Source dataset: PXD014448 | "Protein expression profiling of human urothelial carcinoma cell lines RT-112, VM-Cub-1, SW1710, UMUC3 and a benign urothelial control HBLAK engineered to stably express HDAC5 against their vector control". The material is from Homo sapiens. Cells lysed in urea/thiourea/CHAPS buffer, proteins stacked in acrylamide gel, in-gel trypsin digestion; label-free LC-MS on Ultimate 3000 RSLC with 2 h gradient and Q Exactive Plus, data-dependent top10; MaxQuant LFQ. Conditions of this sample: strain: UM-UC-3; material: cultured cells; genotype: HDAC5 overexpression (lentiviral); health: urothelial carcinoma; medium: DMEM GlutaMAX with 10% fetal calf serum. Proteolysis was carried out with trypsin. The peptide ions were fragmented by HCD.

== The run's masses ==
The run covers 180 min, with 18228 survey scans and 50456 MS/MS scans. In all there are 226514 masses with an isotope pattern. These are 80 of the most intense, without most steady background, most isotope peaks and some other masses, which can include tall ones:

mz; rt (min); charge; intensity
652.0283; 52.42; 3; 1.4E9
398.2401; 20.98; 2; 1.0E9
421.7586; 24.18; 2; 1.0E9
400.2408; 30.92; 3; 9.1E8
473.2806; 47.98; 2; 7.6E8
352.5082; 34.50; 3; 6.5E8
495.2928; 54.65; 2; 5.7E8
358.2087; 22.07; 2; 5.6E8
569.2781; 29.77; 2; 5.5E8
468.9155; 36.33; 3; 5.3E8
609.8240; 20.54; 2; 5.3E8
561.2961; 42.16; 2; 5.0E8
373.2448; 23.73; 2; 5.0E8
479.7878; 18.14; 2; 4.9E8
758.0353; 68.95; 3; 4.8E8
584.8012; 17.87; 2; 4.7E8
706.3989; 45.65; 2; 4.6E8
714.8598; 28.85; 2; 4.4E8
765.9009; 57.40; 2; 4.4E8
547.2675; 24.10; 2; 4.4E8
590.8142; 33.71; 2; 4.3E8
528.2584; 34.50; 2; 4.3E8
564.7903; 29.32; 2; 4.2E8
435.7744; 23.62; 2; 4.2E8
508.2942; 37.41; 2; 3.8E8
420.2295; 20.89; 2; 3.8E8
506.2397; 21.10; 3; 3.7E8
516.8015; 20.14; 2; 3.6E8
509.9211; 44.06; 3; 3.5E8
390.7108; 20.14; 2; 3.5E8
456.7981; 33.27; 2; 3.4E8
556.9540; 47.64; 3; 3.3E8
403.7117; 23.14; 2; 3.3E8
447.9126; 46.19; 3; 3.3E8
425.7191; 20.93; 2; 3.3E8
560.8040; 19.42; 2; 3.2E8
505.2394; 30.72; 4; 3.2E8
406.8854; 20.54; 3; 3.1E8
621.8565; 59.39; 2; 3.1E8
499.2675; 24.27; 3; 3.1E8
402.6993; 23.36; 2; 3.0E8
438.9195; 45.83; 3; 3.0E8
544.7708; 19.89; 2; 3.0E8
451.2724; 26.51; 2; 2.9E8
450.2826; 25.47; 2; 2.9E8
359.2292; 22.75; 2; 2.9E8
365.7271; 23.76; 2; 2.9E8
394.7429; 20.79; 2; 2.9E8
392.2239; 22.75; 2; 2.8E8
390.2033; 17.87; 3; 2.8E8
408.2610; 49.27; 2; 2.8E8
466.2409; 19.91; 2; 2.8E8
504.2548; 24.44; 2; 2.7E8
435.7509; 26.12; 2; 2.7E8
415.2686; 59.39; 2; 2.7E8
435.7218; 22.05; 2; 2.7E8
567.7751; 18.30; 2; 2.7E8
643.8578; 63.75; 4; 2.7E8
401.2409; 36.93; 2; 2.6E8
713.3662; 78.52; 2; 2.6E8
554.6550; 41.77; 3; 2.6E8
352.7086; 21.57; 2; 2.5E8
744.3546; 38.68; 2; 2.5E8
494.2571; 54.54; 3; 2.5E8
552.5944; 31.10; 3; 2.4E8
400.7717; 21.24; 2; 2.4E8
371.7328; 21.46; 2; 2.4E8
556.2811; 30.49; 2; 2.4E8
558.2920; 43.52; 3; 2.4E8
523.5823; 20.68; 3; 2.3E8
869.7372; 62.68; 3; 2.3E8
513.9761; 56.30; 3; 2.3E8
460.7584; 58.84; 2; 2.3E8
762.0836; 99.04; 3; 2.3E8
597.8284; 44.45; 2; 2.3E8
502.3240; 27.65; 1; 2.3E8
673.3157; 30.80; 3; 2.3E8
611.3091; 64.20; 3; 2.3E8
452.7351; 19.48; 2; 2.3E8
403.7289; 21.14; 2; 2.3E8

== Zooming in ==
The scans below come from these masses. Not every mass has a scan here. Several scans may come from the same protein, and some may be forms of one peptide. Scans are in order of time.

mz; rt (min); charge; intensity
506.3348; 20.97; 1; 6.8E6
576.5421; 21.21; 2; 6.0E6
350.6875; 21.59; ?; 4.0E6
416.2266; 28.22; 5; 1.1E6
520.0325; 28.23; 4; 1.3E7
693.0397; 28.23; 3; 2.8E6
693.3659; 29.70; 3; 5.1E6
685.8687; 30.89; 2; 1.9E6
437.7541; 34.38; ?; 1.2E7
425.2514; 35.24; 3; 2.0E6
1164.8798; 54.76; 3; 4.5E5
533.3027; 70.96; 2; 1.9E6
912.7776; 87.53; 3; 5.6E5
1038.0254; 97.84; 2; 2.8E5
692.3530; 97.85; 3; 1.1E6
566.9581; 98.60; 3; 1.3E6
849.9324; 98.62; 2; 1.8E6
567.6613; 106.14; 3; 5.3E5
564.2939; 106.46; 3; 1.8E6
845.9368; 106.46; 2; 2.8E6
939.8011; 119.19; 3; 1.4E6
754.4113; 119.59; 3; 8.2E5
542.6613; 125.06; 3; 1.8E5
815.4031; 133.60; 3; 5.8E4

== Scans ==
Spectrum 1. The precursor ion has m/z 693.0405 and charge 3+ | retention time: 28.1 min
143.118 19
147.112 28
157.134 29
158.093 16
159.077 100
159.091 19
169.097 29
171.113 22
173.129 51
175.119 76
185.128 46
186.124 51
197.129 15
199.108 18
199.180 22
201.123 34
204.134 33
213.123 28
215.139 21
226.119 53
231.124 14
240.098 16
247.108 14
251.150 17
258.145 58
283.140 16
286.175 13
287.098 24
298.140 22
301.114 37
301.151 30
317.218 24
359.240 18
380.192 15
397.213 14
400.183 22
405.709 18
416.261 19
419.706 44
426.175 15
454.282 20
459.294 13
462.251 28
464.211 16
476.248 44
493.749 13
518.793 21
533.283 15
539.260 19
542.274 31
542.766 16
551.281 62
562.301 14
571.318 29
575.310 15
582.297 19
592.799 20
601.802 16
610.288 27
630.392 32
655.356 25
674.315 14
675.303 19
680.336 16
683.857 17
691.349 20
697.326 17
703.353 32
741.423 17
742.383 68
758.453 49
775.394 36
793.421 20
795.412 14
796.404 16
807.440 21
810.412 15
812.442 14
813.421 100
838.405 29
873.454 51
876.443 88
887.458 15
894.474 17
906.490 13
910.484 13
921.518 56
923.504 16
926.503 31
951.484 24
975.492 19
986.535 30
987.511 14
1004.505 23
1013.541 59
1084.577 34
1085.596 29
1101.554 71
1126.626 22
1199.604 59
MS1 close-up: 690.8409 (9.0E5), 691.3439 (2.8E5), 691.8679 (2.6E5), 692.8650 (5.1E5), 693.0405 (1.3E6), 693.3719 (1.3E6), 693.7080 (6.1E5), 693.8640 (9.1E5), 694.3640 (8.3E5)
Identified fragments:
- y1 +K, 147.112
- y2 +G, 204.134
- y3 +L, 317.218
- y4 +H, 454.282
- y6 +SN, 655.356
- y7 +S, 742.383
- y8 +A, 813.421
- y9 +L, 926.503
- y10 +S, 1013.541
- y11 +L, 1126.626
- y17++, 910.484
- b2 +SA, 159.077
- b3 +V, 258.145
- b8, 838.405
- b8++, 419.706
- b9 +L, 951.484
- b9++, 476.248
- y2-H2O, 186.124
- y8-H2O, 795.412
- y8-NH3, 796.404
- y19-H2O++, 986.535
- b7-H2O, 691.349
- a8, 810.412
- int. HEL, 380.192
- int. SSNH, 426.175
Best candidate: SAVADKHELLSLASSNHLGK
ID confidence: 99%
From: Eukaryotic translation initiation factor 3 subunit H (EIF3H, O15372)

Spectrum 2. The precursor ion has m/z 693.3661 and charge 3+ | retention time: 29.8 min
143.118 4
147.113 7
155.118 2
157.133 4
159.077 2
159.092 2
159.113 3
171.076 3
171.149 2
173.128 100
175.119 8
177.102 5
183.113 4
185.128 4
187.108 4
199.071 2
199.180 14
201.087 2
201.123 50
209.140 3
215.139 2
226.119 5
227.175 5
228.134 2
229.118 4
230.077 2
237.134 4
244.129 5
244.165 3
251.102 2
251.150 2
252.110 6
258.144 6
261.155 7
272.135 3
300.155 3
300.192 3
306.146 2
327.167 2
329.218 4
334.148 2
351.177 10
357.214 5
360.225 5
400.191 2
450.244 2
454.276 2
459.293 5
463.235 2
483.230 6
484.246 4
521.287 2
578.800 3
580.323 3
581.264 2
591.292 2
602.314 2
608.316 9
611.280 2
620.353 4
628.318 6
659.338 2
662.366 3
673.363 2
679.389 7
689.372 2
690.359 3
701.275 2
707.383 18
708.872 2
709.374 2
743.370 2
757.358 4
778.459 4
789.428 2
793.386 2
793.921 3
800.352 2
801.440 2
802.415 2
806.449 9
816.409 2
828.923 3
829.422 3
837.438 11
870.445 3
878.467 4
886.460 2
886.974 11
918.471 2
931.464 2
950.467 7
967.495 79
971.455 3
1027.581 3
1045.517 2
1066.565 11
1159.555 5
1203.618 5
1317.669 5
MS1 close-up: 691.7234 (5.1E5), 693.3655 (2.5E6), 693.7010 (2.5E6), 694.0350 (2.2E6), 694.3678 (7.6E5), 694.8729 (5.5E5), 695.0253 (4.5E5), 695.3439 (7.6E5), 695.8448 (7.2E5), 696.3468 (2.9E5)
Identified fragments:
- y1 +K, 147.113
- y3++ +LG, 159.113
- y4 +H, 454.276
- y7 +SSN[Deamidated], 743.370
- b2 +SA, 159.077
- b3 +V, 258.144
- y2-NH3, 187.108
- y3-NH3, 300.192
Best candidate: SAVADKHELLSLASSN[Deamidated]HLGK
ID confidence: 30%
From: Eukaryotic translation initiation factor 3 subunit H (EIF3H, O15372), if the peptide is right

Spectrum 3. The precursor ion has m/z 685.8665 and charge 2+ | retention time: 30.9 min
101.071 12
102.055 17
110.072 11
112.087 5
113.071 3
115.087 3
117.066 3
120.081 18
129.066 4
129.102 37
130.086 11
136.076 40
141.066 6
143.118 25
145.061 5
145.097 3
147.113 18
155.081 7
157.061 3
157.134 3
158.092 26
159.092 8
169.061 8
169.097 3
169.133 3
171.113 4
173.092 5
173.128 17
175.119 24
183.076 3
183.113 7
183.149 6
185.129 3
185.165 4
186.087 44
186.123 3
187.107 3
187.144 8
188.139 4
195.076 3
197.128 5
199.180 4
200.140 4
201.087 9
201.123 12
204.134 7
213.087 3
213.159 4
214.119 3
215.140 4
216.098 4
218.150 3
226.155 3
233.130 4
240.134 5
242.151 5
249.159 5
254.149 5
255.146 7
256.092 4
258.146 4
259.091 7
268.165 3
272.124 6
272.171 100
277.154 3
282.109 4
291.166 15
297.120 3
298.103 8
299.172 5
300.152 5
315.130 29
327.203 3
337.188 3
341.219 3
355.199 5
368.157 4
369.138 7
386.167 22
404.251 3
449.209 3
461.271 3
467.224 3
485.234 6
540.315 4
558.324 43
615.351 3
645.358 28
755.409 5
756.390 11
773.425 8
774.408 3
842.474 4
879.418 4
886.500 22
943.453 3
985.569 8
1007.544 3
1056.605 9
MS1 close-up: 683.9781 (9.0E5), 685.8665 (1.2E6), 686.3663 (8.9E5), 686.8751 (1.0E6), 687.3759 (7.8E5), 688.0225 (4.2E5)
Identified fragments:
- y1 +K, 147.113
- y2 +G, 204.134
- y3 +S, 291.166
- y4 +L, 404.251
- y5 +G, 461.271
- y6 +P, 558.324
- y7 +S, 645.358
- y9 +LQ, 886.500
- y10 +V, 985.569
- y11 +A, 1056.605
- b2 +NA, 186.087
- b3 +E, 315.130
- b4 +A, 386.167
- b5 +V, 485.234
- y1-H2O, 129.102
- y1-NH3, 130.086
- y2-H2O, 186.123
- y2-NH3, 187.107
- y6-H2O, 540.315
- y8-H2O, 755.409
- y8-NH3, 756.390
- b2-NH3, 169.061
- b3-H2O, 297.120
- b3-NH3, 298.103
- b4-H2O, 368.157
- b4-NH3, 369.138
- b5-H2O, 467.224
- a2, 158.092
- int. GLS-H2O, 240.134
- int. GLS, 258.146
- int. PGL, 268.165
- int. AEA, 272.124
- int. VLQ, 341.219
- int. SPGL, 355.199
- Q immonium, 101.071
- E immonium, 102.055
Best candidate: NAEAVLQSPGLSGK
ID confidence: 99%
From: Protein flightless-1 homolog (FLII, Q13045)

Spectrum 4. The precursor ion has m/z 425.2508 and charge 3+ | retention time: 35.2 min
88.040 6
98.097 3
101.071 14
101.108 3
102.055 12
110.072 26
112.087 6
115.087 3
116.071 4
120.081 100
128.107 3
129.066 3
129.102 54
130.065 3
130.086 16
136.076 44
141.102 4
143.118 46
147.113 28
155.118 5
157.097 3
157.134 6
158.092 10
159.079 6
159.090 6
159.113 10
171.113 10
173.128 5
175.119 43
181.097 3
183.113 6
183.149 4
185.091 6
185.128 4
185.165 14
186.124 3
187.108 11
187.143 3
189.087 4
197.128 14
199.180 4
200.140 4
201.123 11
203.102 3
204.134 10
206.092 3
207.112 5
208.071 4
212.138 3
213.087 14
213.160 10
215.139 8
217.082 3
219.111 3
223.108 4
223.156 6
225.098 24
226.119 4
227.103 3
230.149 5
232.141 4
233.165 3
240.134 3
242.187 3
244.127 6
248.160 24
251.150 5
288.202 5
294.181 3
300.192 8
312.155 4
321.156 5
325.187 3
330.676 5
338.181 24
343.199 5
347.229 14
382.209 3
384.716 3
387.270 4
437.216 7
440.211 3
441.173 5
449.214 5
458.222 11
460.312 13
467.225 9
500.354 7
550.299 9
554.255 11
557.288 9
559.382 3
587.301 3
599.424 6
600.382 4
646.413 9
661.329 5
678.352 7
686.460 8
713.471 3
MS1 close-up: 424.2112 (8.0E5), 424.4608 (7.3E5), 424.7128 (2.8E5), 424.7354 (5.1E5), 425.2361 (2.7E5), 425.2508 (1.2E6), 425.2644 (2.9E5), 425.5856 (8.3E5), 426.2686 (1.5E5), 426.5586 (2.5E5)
Identified fragments:
- y1 +K, 147.113
- y2 +T, 248.160
- y3 +V, 347.229
- y4 +I, 460.312
- y5 +V, 559.382
- y6 +S, 646.413
- b2 +DK, 244.127
- b3 +V, 343.199
- b4 +D, 458.222
- b5 +V, 557.288
- y1-H2O, 129.102
- y1-NH3, 130.086
- y2-H2O, 230.149
- y2-NH3++, 116.071
- b2-H2O, 226.119
- b2-NH3, 227.103
- b3-H2O, 325.187
- b4-H2O, 440.211
- a1, 88.040
- K immonium, 101.108
Best candidate: DKVDVASVIVTK
ID confidence: 99%
From: Signal recognition particle subunit SRP54 (SRP54, P61011)

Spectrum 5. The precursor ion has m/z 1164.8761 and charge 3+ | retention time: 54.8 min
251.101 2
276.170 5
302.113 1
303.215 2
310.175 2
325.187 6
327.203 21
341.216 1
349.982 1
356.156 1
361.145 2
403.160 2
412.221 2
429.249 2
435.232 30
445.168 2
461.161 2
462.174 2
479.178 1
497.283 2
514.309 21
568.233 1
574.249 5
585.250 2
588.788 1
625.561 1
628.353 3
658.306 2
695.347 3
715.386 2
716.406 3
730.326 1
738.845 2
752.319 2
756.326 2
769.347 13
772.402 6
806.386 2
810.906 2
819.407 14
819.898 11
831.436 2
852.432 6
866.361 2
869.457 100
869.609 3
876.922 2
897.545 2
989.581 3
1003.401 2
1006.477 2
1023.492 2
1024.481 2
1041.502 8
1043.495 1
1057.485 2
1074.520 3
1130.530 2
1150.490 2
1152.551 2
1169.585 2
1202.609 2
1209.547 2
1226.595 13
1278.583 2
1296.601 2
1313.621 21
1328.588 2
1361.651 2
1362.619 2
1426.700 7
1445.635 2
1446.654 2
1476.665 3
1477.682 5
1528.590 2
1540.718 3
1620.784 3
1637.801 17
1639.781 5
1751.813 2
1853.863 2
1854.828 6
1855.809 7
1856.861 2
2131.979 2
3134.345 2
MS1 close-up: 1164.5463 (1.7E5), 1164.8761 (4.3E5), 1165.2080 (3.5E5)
Identified fragments:
- y2 +KR, 303.215
- y4 +PN, 514.309
- y5 +N, 628.353
- y6 +S, 715.386
- y7 +G, 772.402
- y8 +P, 869.457
- y8++, 435.232
- y10 +GD, 1041.502
- y11 +Q, 1169.585
- y12 +G, 1226.595
- y13 +S, 1313.621
- y14 +L, 1426.700
- y15 +N, 1540.718
- y16 +P, 1637.801
- y16++, 819.407
- y17++ +N[Deamidated], 876.922
- y18 +T, 1853.863
- y20 +DY, 2131.979
- b3 +LNV, 327.203
- b6 +FKN, 716.406
- b7 +D, 831.436
- b9 +QD, 1074.520
- b11 +TW, 1361.651
- b12 +D, 1476.665
- b12++, 738.845
- b15 +YTN[Deamidated], 1855.809
- y4-NH3, 497.283
- y8-NH3, 852.432
- y10-H2O, 1023.492
- y10-NH3, 1024.481
- y11-NH3, 1152.551
- y12-NH3, 1209.547
- y13-NH3, 1296.601
- y16-NH3, 1620.784
- y16-NH3++, 810.906
- b3-NH3, 310.175
- b9-NH3, 1057.485
- b12-NH3++, 730.326
- int. FK, 276.170
- int. WD, 302.113
- int. PNL, 325.187
- int. PGSN, 356.156
- int. DTW, 403.160
- int. PNLS, 412.221
Best candidate: LNVFKNDQDTWDYTN[Deamidated]PNLSGQGDPGSNPNKR
ID confidence: 75%
Alternative assignments: LNVFKNDQDTWDYTNPNLSGQGDPGSNPNKR isolated at M+1 - 25%
Either deamidation, or the instrument picked a heavier isotope.
From: Heterogeneous nuclear ribonucleoprotein L (HNRNPL, P14866)

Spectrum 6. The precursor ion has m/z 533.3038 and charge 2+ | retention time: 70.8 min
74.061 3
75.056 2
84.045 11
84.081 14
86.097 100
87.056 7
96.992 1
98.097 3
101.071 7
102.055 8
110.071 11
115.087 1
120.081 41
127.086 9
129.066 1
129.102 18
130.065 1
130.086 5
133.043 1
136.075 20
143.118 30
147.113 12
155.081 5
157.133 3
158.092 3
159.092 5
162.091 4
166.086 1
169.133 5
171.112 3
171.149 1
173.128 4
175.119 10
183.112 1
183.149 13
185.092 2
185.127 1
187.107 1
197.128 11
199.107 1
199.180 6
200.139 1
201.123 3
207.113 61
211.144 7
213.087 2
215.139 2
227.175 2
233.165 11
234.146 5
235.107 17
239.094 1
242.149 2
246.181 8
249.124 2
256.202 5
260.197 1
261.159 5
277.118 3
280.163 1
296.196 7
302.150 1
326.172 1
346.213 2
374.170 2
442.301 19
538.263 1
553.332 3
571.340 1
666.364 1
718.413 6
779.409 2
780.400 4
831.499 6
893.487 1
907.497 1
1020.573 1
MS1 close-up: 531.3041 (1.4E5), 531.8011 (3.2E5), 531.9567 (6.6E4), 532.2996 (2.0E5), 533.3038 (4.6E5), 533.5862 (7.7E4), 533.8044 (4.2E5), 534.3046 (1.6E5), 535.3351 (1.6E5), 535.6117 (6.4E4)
Identified fragments:
- y1 +K, 147.113
- y2 +V, 246.181
- y4 +PV, 442.301
- y5 +E, 571.340
- y6 +F, 718.413
- y7 +L, 831.499
- b2 +SF, 235.107
- y1-H2O, 129.102
- y1-NH3, 130.086
- y5-H2O, 553.332
- a2, 207.113
- int. PV-CO, 169.133
- int. PV, 197.128
- int. FL-CO, 233.165
- int. FE-CO, 249.124
- int. FL, 261.159
- int. FE, 277.118
- int. PVV, 296.196
- int. EPV, 326.172
- int. FEP, 374.170
- E-H2O immonium, 84.045
- K-NH3 immonium, 84.081
- L/I immonium, 86.097
- E immonium, 102.055
- F immonium, 120.081
Best candidate: SFLFEPVVK
ID confidence: 99%
From: Serine/threonine-protein phosphatase 4 regulatory subunit 3A (PPP4R3A, Q6IN85)

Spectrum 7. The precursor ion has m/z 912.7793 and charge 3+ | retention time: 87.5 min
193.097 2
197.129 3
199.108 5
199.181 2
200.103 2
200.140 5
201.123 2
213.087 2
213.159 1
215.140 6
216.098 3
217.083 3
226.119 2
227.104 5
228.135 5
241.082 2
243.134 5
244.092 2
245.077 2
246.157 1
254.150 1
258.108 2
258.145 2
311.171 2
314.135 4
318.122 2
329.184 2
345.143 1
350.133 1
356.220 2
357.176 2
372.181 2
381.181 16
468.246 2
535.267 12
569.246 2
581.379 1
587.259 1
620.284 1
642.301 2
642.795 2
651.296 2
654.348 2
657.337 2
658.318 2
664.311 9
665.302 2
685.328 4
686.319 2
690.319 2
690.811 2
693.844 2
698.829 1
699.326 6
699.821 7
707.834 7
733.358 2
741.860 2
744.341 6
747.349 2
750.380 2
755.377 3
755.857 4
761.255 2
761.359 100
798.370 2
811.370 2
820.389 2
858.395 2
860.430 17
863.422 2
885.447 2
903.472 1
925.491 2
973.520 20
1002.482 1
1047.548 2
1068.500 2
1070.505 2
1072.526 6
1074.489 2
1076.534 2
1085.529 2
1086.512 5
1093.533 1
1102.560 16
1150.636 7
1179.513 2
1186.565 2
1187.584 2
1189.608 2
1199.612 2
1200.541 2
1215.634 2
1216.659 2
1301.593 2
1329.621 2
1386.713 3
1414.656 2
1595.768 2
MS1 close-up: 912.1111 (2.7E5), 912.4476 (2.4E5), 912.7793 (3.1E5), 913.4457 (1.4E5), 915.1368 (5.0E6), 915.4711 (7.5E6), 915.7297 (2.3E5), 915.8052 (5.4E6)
Identified fragments: nothing assigned
Best candidate: no reliable match

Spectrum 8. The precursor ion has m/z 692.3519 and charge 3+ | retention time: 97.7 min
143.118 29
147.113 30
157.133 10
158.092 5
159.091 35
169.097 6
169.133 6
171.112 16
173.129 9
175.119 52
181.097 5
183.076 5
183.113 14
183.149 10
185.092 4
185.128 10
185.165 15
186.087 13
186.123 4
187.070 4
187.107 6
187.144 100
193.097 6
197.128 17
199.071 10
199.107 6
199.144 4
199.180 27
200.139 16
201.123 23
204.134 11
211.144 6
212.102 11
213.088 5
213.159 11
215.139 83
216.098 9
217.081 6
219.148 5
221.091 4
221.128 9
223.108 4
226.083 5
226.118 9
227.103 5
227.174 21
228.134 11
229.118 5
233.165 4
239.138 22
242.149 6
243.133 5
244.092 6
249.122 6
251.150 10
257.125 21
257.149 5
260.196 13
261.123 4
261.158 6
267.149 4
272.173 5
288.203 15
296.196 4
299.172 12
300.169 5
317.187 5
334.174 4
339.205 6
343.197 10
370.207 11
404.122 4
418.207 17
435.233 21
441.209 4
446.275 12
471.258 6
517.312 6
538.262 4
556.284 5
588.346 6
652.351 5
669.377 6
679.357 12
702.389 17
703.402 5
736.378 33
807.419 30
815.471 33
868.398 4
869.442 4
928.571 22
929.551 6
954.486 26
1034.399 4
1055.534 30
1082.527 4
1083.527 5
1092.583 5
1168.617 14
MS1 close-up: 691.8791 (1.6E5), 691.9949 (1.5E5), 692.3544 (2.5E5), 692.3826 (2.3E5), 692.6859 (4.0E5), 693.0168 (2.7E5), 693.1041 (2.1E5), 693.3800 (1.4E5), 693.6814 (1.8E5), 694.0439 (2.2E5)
Identified fragments:
- y1 +K, 147.113
- y2 +L, 260.196
- y3 +W, 446.275
- y4 +A, 517.312
- y5 +A, 588.346
- y6 +N, 702.389
- y7 +L, 815.471
- b2 +TI, 215.139
- b3 +Q, 343.197
- b4 +Q, 471.258
- b8, 1034.399
- b2-H2O, 197.128
- a2, 187.144
- int. NAA, 257.125
- int. LNA, 299.172
- int. IQQ, 370.207
- int. C[Carbamidomethyl]EN, 404.122
- W immonium, 159.091
Best candidate: TIQQC[Carbamidomethyl]C[Carbamidomethyl]ENILLNAAWLK
ID confidence: 99%
From: Puromycin-sensitive aminopeptidase (NPEPPS, P55786)

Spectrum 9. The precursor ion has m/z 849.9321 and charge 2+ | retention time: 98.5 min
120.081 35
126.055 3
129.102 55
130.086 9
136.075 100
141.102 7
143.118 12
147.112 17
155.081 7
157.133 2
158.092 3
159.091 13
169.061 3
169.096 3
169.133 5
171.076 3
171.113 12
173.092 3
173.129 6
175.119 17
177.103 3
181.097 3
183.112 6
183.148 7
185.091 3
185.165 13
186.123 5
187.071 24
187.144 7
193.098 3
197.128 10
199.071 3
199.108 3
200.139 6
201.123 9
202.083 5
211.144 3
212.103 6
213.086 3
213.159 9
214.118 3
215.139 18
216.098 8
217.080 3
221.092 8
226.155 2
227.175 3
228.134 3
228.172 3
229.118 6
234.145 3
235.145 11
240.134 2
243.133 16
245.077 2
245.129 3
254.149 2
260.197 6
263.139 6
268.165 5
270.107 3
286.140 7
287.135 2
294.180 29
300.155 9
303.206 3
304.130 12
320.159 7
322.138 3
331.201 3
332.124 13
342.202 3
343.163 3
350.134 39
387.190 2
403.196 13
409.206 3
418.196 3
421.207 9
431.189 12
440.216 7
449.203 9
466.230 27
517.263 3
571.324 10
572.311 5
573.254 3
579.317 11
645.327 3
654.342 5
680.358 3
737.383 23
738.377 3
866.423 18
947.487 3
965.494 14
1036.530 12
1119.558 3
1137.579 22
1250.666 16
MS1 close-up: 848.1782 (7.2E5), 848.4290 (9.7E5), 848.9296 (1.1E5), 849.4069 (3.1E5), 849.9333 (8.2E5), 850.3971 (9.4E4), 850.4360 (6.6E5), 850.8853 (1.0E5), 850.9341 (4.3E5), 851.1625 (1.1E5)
Identified fragments:
- y1 +K, 147.112
- y2 +F, 294.180
- y3 +D, 409.206
- y4 +G, 466.230
- y5 +I, 579.317
- y6 +T, 680.358
- y7 +G, 737.383
- y8 +E, 866.423
- y9 +V, 965.494
- y10 +A, 1036.530
- y11 +T, 1137.579
- y12 +L, 1250.666
- b2 +EG, 187.071
- b3 +Y, 350.134
- b4 +V, 449.203
- y1-H2O, 129.102
- y1-NH3, 130.086
- y9-H2O, 947.487
- y11-H2O, 1119.558
- b2-H2O, 169.061
- b3-H2O, 332.124
- b4-H2O, 431.189
- b6-H2O, 645.327
- a3, 322.138
- a4, 421.207
- int. AV-CO, 143.118
- int. TA-H2O, 155.081
- int. AV, 171.113
- int. TA, 173.092
- int. VL-CO, 185.165
- int. LT-CO, 187.144
- int. GY-CO, 193.098
- int. LT-H2O, 197.128
- int. VE-CO, 201.123
- int. VL, 213.159
- int. LT, 215.139
- int. GY, 221.092
- int. VE, 229.118
- int. YV-CO, 235.145
- int. YV, 263.139
- int. VEG, 286.140
- int. AVE, 300.155
- int. GYV, 320.159
- F immonium, 120.081
- Y immonium, 136.075
Best candidate: EGYVLTAVEGTIGDFK
ID confidence: 99%
From: BOS complex subunit NOMO2 (NOMO2, Q5JPE7) (or a close relative)

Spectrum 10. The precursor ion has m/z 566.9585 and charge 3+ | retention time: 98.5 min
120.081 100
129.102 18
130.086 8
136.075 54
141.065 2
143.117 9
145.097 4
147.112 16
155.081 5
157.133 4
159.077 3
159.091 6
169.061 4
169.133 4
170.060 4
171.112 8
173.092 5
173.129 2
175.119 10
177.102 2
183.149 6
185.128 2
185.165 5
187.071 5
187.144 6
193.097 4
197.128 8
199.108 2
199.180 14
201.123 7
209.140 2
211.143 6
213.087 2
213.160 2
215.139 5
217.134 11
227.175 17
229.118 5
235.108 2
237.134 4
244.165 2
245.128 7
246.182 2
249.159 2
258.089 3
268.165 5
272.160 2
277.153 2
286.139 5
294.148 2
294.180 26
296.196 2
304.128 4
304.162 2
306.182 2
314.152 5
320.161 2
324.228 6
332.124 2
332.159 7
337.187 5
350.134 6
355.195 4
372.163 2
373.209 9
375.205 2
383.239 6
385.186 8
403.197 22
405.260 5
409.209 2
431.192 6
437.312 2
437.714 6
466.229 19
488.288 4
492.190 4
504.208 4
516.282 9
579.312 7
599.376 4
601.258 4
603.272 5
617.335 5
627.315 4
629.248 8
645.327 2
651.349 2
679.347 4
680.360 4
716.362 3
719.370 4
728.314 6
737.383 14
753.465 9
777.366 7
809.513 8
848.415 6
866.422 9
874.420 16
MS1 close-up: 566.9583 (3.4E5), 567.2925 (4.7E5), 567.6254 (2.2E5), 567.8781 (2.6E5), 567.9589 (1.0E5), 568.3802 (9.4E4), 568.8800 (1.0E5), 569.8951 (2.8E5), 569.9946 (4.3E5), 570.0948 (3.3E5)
Same neutral mass as scan 9, at another charge and at about the same time. Shared peaks include scan 9's y1, y2, y3, y4, y5, y6, y7 and y8.
Identified fragments:
- y1 +K, 147.112
- y2 +F, 294.180
- y3 +D, 409.209
- y4 +G, 466.229
- y5 +I, 579.312
- y6 +T, 680.360
- y7 +G, 737.383
- y8 +E, 866.422
- b2 +EG, 187.071
- b3 +Y, 350.134
- y1-H2O, 129.102
- y1-NH3, 130.086
- y2-NH3, 277.153
- y7-H2O, 719.370
- y8-H2O, 848.415
- b2-H2O, 169.061
- b3-H2O, 332.124
- b4-H2O, 431.192
- b6-H2O, 645.327
- b7-H2O, 716.362
- a2, 159.077
- int. AV-CO, 143.117
- int. TA-CO, 145.097
- int. TA-H2O, 155.081
- int. AV, 171.112
- int. TA, 173.092
- int. VL-CO, 185.165
- int. LT-CO, 187.144
- int. LT-H2O, 197.128
- int. VE-CO, 201.123
- int. VL, 213.160
- int. LT, 215.139
- int. VE, 229.118
- int. TAV, 272.160
- int. VEG, 286.139
- int. GYV, 320.161
- F immonium, 120.081
- Y immonium, 136.075
Best candidate: EGYVLTAVEGTIGDFK
ID confidence: 99%
From: BOS complex subunit NOMO2 (NOMO2, Q5JPE7) (or a close relative)

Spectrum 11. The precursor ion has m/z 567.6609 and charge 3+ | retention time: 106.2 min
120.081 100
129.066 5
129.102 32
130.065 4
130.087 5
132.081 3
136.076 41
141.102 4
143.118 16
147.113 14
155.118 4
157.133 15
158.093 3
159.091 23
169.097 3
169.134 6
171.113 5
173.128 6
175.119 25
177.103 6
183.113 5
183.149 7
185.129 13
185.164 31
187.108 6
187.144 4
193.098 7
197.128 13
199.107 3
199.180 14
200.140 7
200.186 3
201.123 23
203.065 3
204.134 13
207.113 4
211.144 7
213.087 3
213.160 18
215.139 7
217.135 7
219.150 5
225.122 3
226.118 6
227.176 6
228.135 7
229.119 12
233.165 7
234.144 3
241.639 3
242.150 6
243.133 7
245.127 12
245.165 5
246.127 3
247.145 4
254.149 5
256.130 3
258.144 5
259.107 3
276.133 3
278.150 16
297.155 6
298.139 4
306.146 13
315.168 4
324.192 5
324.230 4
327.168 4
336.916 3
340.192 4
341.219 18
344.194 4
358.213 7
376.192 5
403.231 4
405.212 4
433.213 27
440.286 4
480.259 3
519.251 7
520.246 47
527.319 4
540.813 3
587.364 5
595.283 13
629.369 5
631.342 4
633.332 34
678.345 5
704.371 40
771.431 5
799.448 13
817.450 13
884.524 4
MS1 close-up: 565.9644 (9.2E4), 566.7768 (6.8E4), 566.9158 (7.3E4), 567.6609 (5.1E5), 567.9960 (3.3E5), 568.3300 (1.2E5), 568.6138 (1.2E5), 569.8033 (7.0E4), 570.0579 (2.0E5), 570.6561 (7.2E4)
Identified fragments:
- y1 +R, 175.119
- y3 +NS, 376.192
- y4 +G, 433.213
- y5 +S, 520.246
- y6 +L, 633.332
- y7 +A, 704.371
- y8 +L, 817.450
- y12++, 631.342
- b2 +VI, 213.160
- b3 +Q, 341.219
- b4 +V, 440.286
- b5 +S, 527.319
- b7 +PF, 771.431
- b8 +L, 884.524
- y1-NH3, 158.093
- y2-NH3, 245.127
- y8-H2O, 799.448
- b3-NH3, 324.192
- a2, 185.164
- int. LA-CO, 157.133
- int. VS-H2O, 169.097
- int. LS-CO, 173.128
- int. LS-H2O, 183.113
- int. LA, 185.129
- int. VS, 187.108
- int. LL-CO, 199.180
- int. QV-CO, 200.140
- int. LS, 201.123
- int. LL, 227.176
- int. QV, 228.135
- int. IQ, 242.150
- int. LSG, 258.144
- int. QVS-H2O, 297.155
- int. QVS, 315.168
- int. PFL, 358.213
- F immonium, 120.081
Best candidate: VIQVSPFLLALSGNSR
ID confidence: 99%
From: Ribonuclease P protein subunit p14 (RPP14, O95059)

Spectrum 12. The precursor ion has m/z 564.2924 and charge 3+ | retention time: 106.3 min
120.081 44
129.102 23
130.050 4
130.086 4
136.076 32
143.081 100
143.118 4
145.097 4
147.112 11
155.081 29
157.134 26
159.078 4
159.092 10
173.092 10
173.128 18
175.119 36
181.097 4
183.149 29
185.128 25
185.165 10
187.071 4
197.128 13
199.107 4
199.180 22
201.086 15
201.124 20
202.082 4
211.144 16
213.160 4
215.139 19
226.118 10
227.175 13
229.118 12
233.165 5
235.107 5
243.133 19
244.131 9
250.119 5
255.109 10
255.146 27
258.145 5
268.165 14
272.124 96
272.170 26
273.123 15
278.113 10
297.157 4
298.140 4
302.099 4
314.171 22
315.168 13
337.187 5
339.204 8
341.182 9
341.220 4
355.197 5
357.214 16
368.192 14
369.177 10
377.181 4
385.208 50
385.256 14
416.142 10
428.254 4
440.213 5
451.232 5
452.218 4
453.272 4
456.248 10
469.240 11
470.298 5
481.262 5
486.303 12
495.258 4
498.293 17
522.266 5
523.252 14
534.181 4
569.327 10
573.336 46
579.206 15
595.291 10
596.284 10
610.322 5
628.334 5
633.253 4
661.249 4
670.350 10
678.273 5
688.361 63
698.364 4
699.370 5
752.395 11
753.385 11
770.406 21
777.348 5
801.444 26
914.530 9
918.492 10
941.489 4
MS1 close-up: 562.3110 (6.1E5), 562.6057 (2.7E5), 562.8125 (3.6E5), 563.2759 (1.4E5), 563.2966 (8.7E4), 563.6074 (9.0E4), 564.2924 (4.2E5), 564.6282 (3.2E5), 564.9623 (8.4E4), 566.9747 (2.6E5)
Identified fragments:
- y1 +R, 175.119
- y2 +P, 272.170
- y3 +L, 385.256
- y4 +T, 486.303
- y5 +S, 573.336
- y6 +D, 688.361
- y7 +L, 801.444
- y8 +L, 914.530
- b3 +DGE, 302.099
- b4 +N, 416.142
- b5 +Y, 579.206
- b6 +V, 678.273
- b7 +V, 777.348
- y2-NH3, 255.146
- y6-H2O, 670.350
- y9-H2O++, 498.293
- b6-NH3, 661.249
- int. NYV, 377.181
- Y immonium, 136.076
Best candidate: DGENYVVLLDSTLPR
ID confidence: 99%
From: BOS complex subunit NOMO2 (NOMO2, Q5JPE7) (or a close relative)

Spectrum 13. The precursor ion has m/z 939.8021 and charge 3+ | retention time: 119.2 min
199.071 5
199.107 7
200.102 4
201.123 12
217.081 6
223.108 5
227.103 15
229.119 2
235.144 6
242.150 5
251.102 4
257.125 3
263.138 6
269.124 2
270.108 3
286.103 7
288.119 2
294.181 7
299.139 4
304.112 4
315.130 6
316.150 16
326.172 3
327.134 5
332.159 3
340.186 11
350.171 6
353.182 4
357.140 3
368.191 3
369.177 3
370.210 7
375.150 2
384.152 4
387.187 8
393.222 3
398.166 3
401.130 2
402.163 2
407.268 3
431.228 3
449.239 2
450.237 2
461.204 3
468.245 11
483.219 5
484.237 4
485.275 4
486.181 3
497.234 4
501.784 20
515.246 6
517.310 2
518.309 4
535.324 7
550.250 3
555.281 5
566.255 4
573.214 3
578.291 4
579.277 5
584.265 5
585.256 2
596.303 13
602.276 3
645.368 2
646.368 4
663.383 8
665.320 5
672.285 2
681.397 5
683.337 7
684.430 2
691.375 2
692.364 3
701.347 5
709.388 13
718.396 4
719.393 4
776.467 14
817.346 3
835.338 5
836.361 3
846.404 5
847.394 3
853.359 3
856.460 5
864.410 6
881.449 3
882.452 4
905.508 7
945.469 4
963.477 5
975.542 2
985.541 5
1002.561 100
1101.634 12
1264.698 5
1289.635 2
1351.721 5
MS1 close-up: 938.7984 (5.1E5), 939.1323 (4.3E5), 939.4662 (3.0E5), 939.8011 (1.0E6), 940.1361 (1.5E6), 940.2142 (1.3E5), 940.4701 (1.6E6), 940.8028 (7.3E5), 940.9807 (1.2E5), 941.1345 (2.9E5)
Identified fragments:
- y2 +FK, 294.181
- y3 +L, 407.268
- y4 +Q, 535.324
- y5 +Q, 663.383
- y6 +L, 776.467
- y7 +E, 905.508
- y8 +P, 1002.561
- y8++, 501.784
- y9 +V, 1101.634
- y10 +Y, 1264.698
- y11 +S, 1351.721
- b2 +SL, 201.123
- b3 +D, 316.150
- b4 +A, 387.187
- b5 +Q, 515.246
- b6 +S, 602.276
- b7 +V, 701.347
- b8 +Y, 864.410
- b9 +V, 963.477
- y4-H2O, 517.310
- y8-NH3, 985.541
- b4-H2O, 369.177
- b5-H2O, 497.234
- b6-H2O, 584.265
- b6-NH3, 585.256
- b7-H2O, 683.337
- b8-H2O, 846.404
- b9-H2O, 945.469
- int. TD-H2O, 199.071
- int. PE-CO, 199.107
- int. AQ, 200.102
- int. TD, 217.081
- int. SY-CO, 223.108
- int. PE, 227.103
- int. LD, 229.119
- int. VY-CO, 235.144
- int. LQ, 242.150
- int. SY, 251.102
- int. QQ, 257.125
- int. VY, 263.138
- int. ATD-H2O, 270.108
- int. TDS-H2O, 286.103
- int. ATD, 288.119
- int. TDS, 304.112
- int. DAQ, 315.130
- int. VPE, 326.172
- int. SVY-H2O, 332.159
- int. PEL, 340.186
- int. SVY, 350.171
- int. LQQ, 370.210
- int. ATDS, 375.150
- int. DAQS, 402.163
- int. SVYV, 449.239
- int. PELQ, 468.245
- int. PELQQ, 596.303
- int. PELQQL, 709.388
Best candidate: SLDAQSVYVATDSESYVPELQQLFK
ID confidence: 99%
From: GDP-fucose protein O-fucosyltransferase 1 (POFUT1, Q9H488)

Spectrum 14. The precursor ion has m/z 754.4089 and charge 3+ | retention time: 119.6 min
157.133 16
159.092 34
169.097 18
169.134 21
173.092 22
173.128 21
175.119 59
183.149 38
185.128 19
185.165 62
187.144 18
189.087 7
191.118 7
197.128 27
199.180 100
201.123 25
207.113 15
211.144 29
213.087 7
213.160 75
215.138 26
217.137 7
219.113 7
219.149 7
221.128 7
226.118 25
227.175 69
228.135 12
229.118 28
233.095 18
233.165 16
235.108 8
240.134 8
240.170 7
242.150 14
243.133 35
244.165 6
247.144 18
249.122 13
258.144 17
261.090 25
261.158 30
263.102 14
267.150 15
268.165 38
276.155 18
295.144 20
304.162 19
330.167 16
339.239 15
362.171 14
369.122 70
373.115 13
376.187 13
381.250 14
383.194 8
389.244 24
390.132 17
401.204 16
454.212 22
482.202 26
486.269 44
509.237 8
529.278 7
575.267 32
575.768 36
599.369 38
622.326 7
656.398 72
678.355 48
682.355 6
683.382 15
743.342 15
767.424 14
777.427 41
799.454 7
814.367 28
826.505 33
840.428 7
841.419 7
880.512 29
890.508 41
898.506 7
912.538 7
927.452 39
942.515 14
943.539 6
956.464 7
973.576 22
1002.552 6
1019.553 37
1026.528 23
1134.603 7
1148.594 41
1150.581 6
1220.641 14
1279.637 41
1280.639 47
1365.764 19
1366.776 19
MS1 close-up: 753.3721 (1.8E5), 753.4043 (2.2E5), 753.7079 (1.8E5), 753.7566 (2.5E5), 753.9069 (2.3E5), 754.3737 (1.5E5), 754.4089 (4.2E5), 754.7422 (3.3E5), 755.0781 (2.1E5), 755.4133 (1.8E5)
Identified fragments:
- y2 +EK, 276.155
- y3 +I, 389.244
- y6 +GPI, 656.398
- y8 +AV, 826.505
- y9 +F, 973.576
- y11 +SC[Carbamidomethyl], 1220.641
- b2 +LV, 213.160
- b6, 599.369
- b8 +EA, 799.454
- b9 +L, 912.538
- y2-H2O, 258.144
- b4-H2O, 381.250
- a2, 185.165
Best candidate: LVVSSLEALESC[Carbamidomethyl]FAVGPIIEK
ID confidence: 99%
From: E3 ubiquitin-protein ligase UBR4 (UBR4, Q5T4S7)

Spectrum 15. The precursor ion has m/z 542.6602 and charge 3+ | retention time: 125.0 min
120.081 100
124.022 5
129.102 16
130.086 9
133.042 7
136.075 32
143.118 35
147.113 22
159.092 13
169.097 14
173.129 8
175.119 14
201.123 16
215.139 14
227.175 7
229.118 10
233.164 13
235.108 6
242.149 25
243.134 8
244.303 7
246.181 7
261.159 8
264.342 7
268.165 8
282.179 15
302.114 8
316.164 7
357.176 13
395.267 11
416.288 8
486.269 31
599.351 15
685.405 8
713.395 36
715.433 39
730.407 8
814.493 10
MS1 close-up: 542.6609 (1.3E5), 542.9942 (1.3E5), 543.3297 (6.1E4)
Identified fragments:
- y1 +K, 147.113
- y2 +V, 246.181
- y4 +GL, 416.288
- y7 +DIA, 715.433
- y8 +V, 814.493
- b2 +[Carbamidomethyl]-IP, 268.165
- b4 +AF, 486.269
- b5 +L, 599.351
- b6 +N, 713.395
- y1-H2O, 129.102
- y1-NH3, 130.086
- a1, 143.118
- a6, 685.405
- int. PA, 169.097
- int. DI-CO, 201.123
- int. DI, 229.118
- int. FL-CO, 233.164
- int. IAG, 242.149
- int. FL, 261.159
- int. PAF, 316.164
- int. DIAG, 357.176
- F immonium, 120.081
Best candidate: [Carbamidomethyl]-IPAFLNVVDIAGLVK
ID confidence: 75%
From: Obg-like ATPase 1 (OLA1, Q9NTK5), if the peptide is right

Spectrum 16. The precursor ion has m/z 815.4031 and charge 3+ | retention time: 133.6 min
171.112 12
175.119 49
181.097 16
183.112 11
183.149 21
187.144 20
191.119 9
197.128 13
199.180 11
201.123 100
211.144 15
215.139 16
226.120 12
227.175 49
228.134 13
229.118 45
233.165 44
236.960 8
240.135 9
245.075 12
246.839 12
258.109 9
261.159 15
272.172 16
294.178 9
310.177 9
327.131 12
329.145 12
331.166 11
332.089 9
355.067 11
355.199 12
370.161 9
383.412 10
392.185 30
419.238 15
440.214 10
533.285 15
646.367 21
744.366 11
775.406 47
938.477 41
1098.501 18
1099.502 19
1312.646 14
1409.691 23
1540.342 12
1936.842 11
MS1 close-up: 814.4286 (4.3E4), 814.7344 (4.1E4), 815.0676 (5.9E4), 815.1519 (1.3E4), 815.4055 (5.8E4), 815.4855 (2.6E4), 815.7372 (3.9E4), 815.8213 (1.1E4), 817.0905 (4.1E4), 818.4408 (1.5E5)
Identified fragments:
- y1 +R, 175.119
- y2 +P, 272.172
- y3 +F, 419.238
- y4 +N, 533.285
- y5 +L, 646.367
- y6 +E, 775.406
- y7 +Y, 938.477
- y8 +C[Carbamidomethyl], 1098.501
- y10 +TL, 1312.646
- y11 +P, 1409.691
- b2 +DL, 229.118
- b3 +Y, 392.185
- a2, 201.123
- int. TL-CO, 187.144
- int. TL-H2O, 197.128
- int. TL, 215.139
- int. LN, 228.134
- int. FL-CO, 233.165
- int. FL, 261.159
- int. YY, 327.131
- y8 M+1, 1099.502
Best candidate: DLYYFLFAPTLC[Carbamidomethyl]YELNFPR isolated at M+2
ID confidence: 99%
From: Diacylglycerol O-acyltransferase 1 (DGAT1, O75907)

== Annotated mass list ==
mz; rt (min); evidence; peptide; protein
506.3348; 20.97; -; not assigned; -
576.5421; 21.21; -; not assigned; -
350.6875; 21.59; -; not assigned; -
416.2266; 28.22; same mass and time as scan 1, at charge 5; SAVADKHELLSLASSNHLGK; EIF3H
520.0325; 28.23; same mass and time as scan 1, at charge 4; SAVADKHELLSLASSNHLGK; EIF3H
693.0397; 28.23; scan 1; SAVADKHELLSLASSNHLGK; EIF3H
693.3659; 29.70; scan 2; SAVADKHELLSLASSN[Deamidated]HLGK (only a guess); EIF3H, if the peptide is right
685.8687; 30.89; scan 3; NAEAVLQSPGLSGK; FLII
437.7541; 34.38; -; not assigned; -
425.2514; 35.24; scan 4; DKVDVASVIVTK; SRP54
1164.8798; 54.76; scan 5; LNVFKNDQDTWDYTN[Deamidated]PNLSGQGDPGSNPNKR (uncertain); HNRNPL
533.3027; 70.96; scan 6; SFLFEPVVK; PPP4R3A
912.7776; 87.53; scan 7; not assigned; -
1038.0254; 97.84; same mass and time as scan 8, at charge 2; TIQQC[Carbamidomethyl]C[Carbamidomethyl]ENILLNAAWLK; NPEPPS
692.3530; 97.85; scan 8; TIQQC[Carbamidomethyl]C[Carbamidomethyl]ENILLNAAWLK; NPEPPS
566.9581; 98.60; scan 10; EGYVLTAVEGTIGDFK; NOMO2 (or a close relative)
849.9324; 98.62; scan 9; EGYVLTAVEGTIGDFK; NOMO2 (or a close relative)
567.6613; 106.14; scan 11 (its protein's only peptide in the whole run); VIQVSPFLLALSGNSR; RPP14 (rests on one peptide)
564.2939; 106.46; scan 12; DGENYVVLLDSTLPR; NOMO2 (or a close relative)
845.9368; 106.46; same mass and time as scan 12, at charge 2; DGENYVVLLDSTLPR; NOMO2 (or a close relative)
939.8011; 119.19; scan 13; SLDAQSVYVATDSESYVPELQQLFK; POFUT1
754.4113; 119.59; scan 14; LVVSSLEALESC[Carbamidomethyl]FAVGPIIEK; UBR4
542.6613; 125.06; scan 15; [Carbamidomethyl]-IPAFLNVVDIAGLVK (uncertain); OLA1, if the peptide is right
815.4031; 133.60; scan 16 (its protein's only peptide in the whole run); DLYYFLFAPTLC[Carbamidomethyl]YELNFPR isolated at M+2; DGAT1 (rests on one peptide)

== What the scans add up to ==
- Scans 9, 10 and 12: 2 peptides of BOS complex subunit NOMO2 (NOMO2, Q5JPE7). These scans cover residues 856-871 and 1106-1120 of its 1267 residues. Each could also come from a close relative.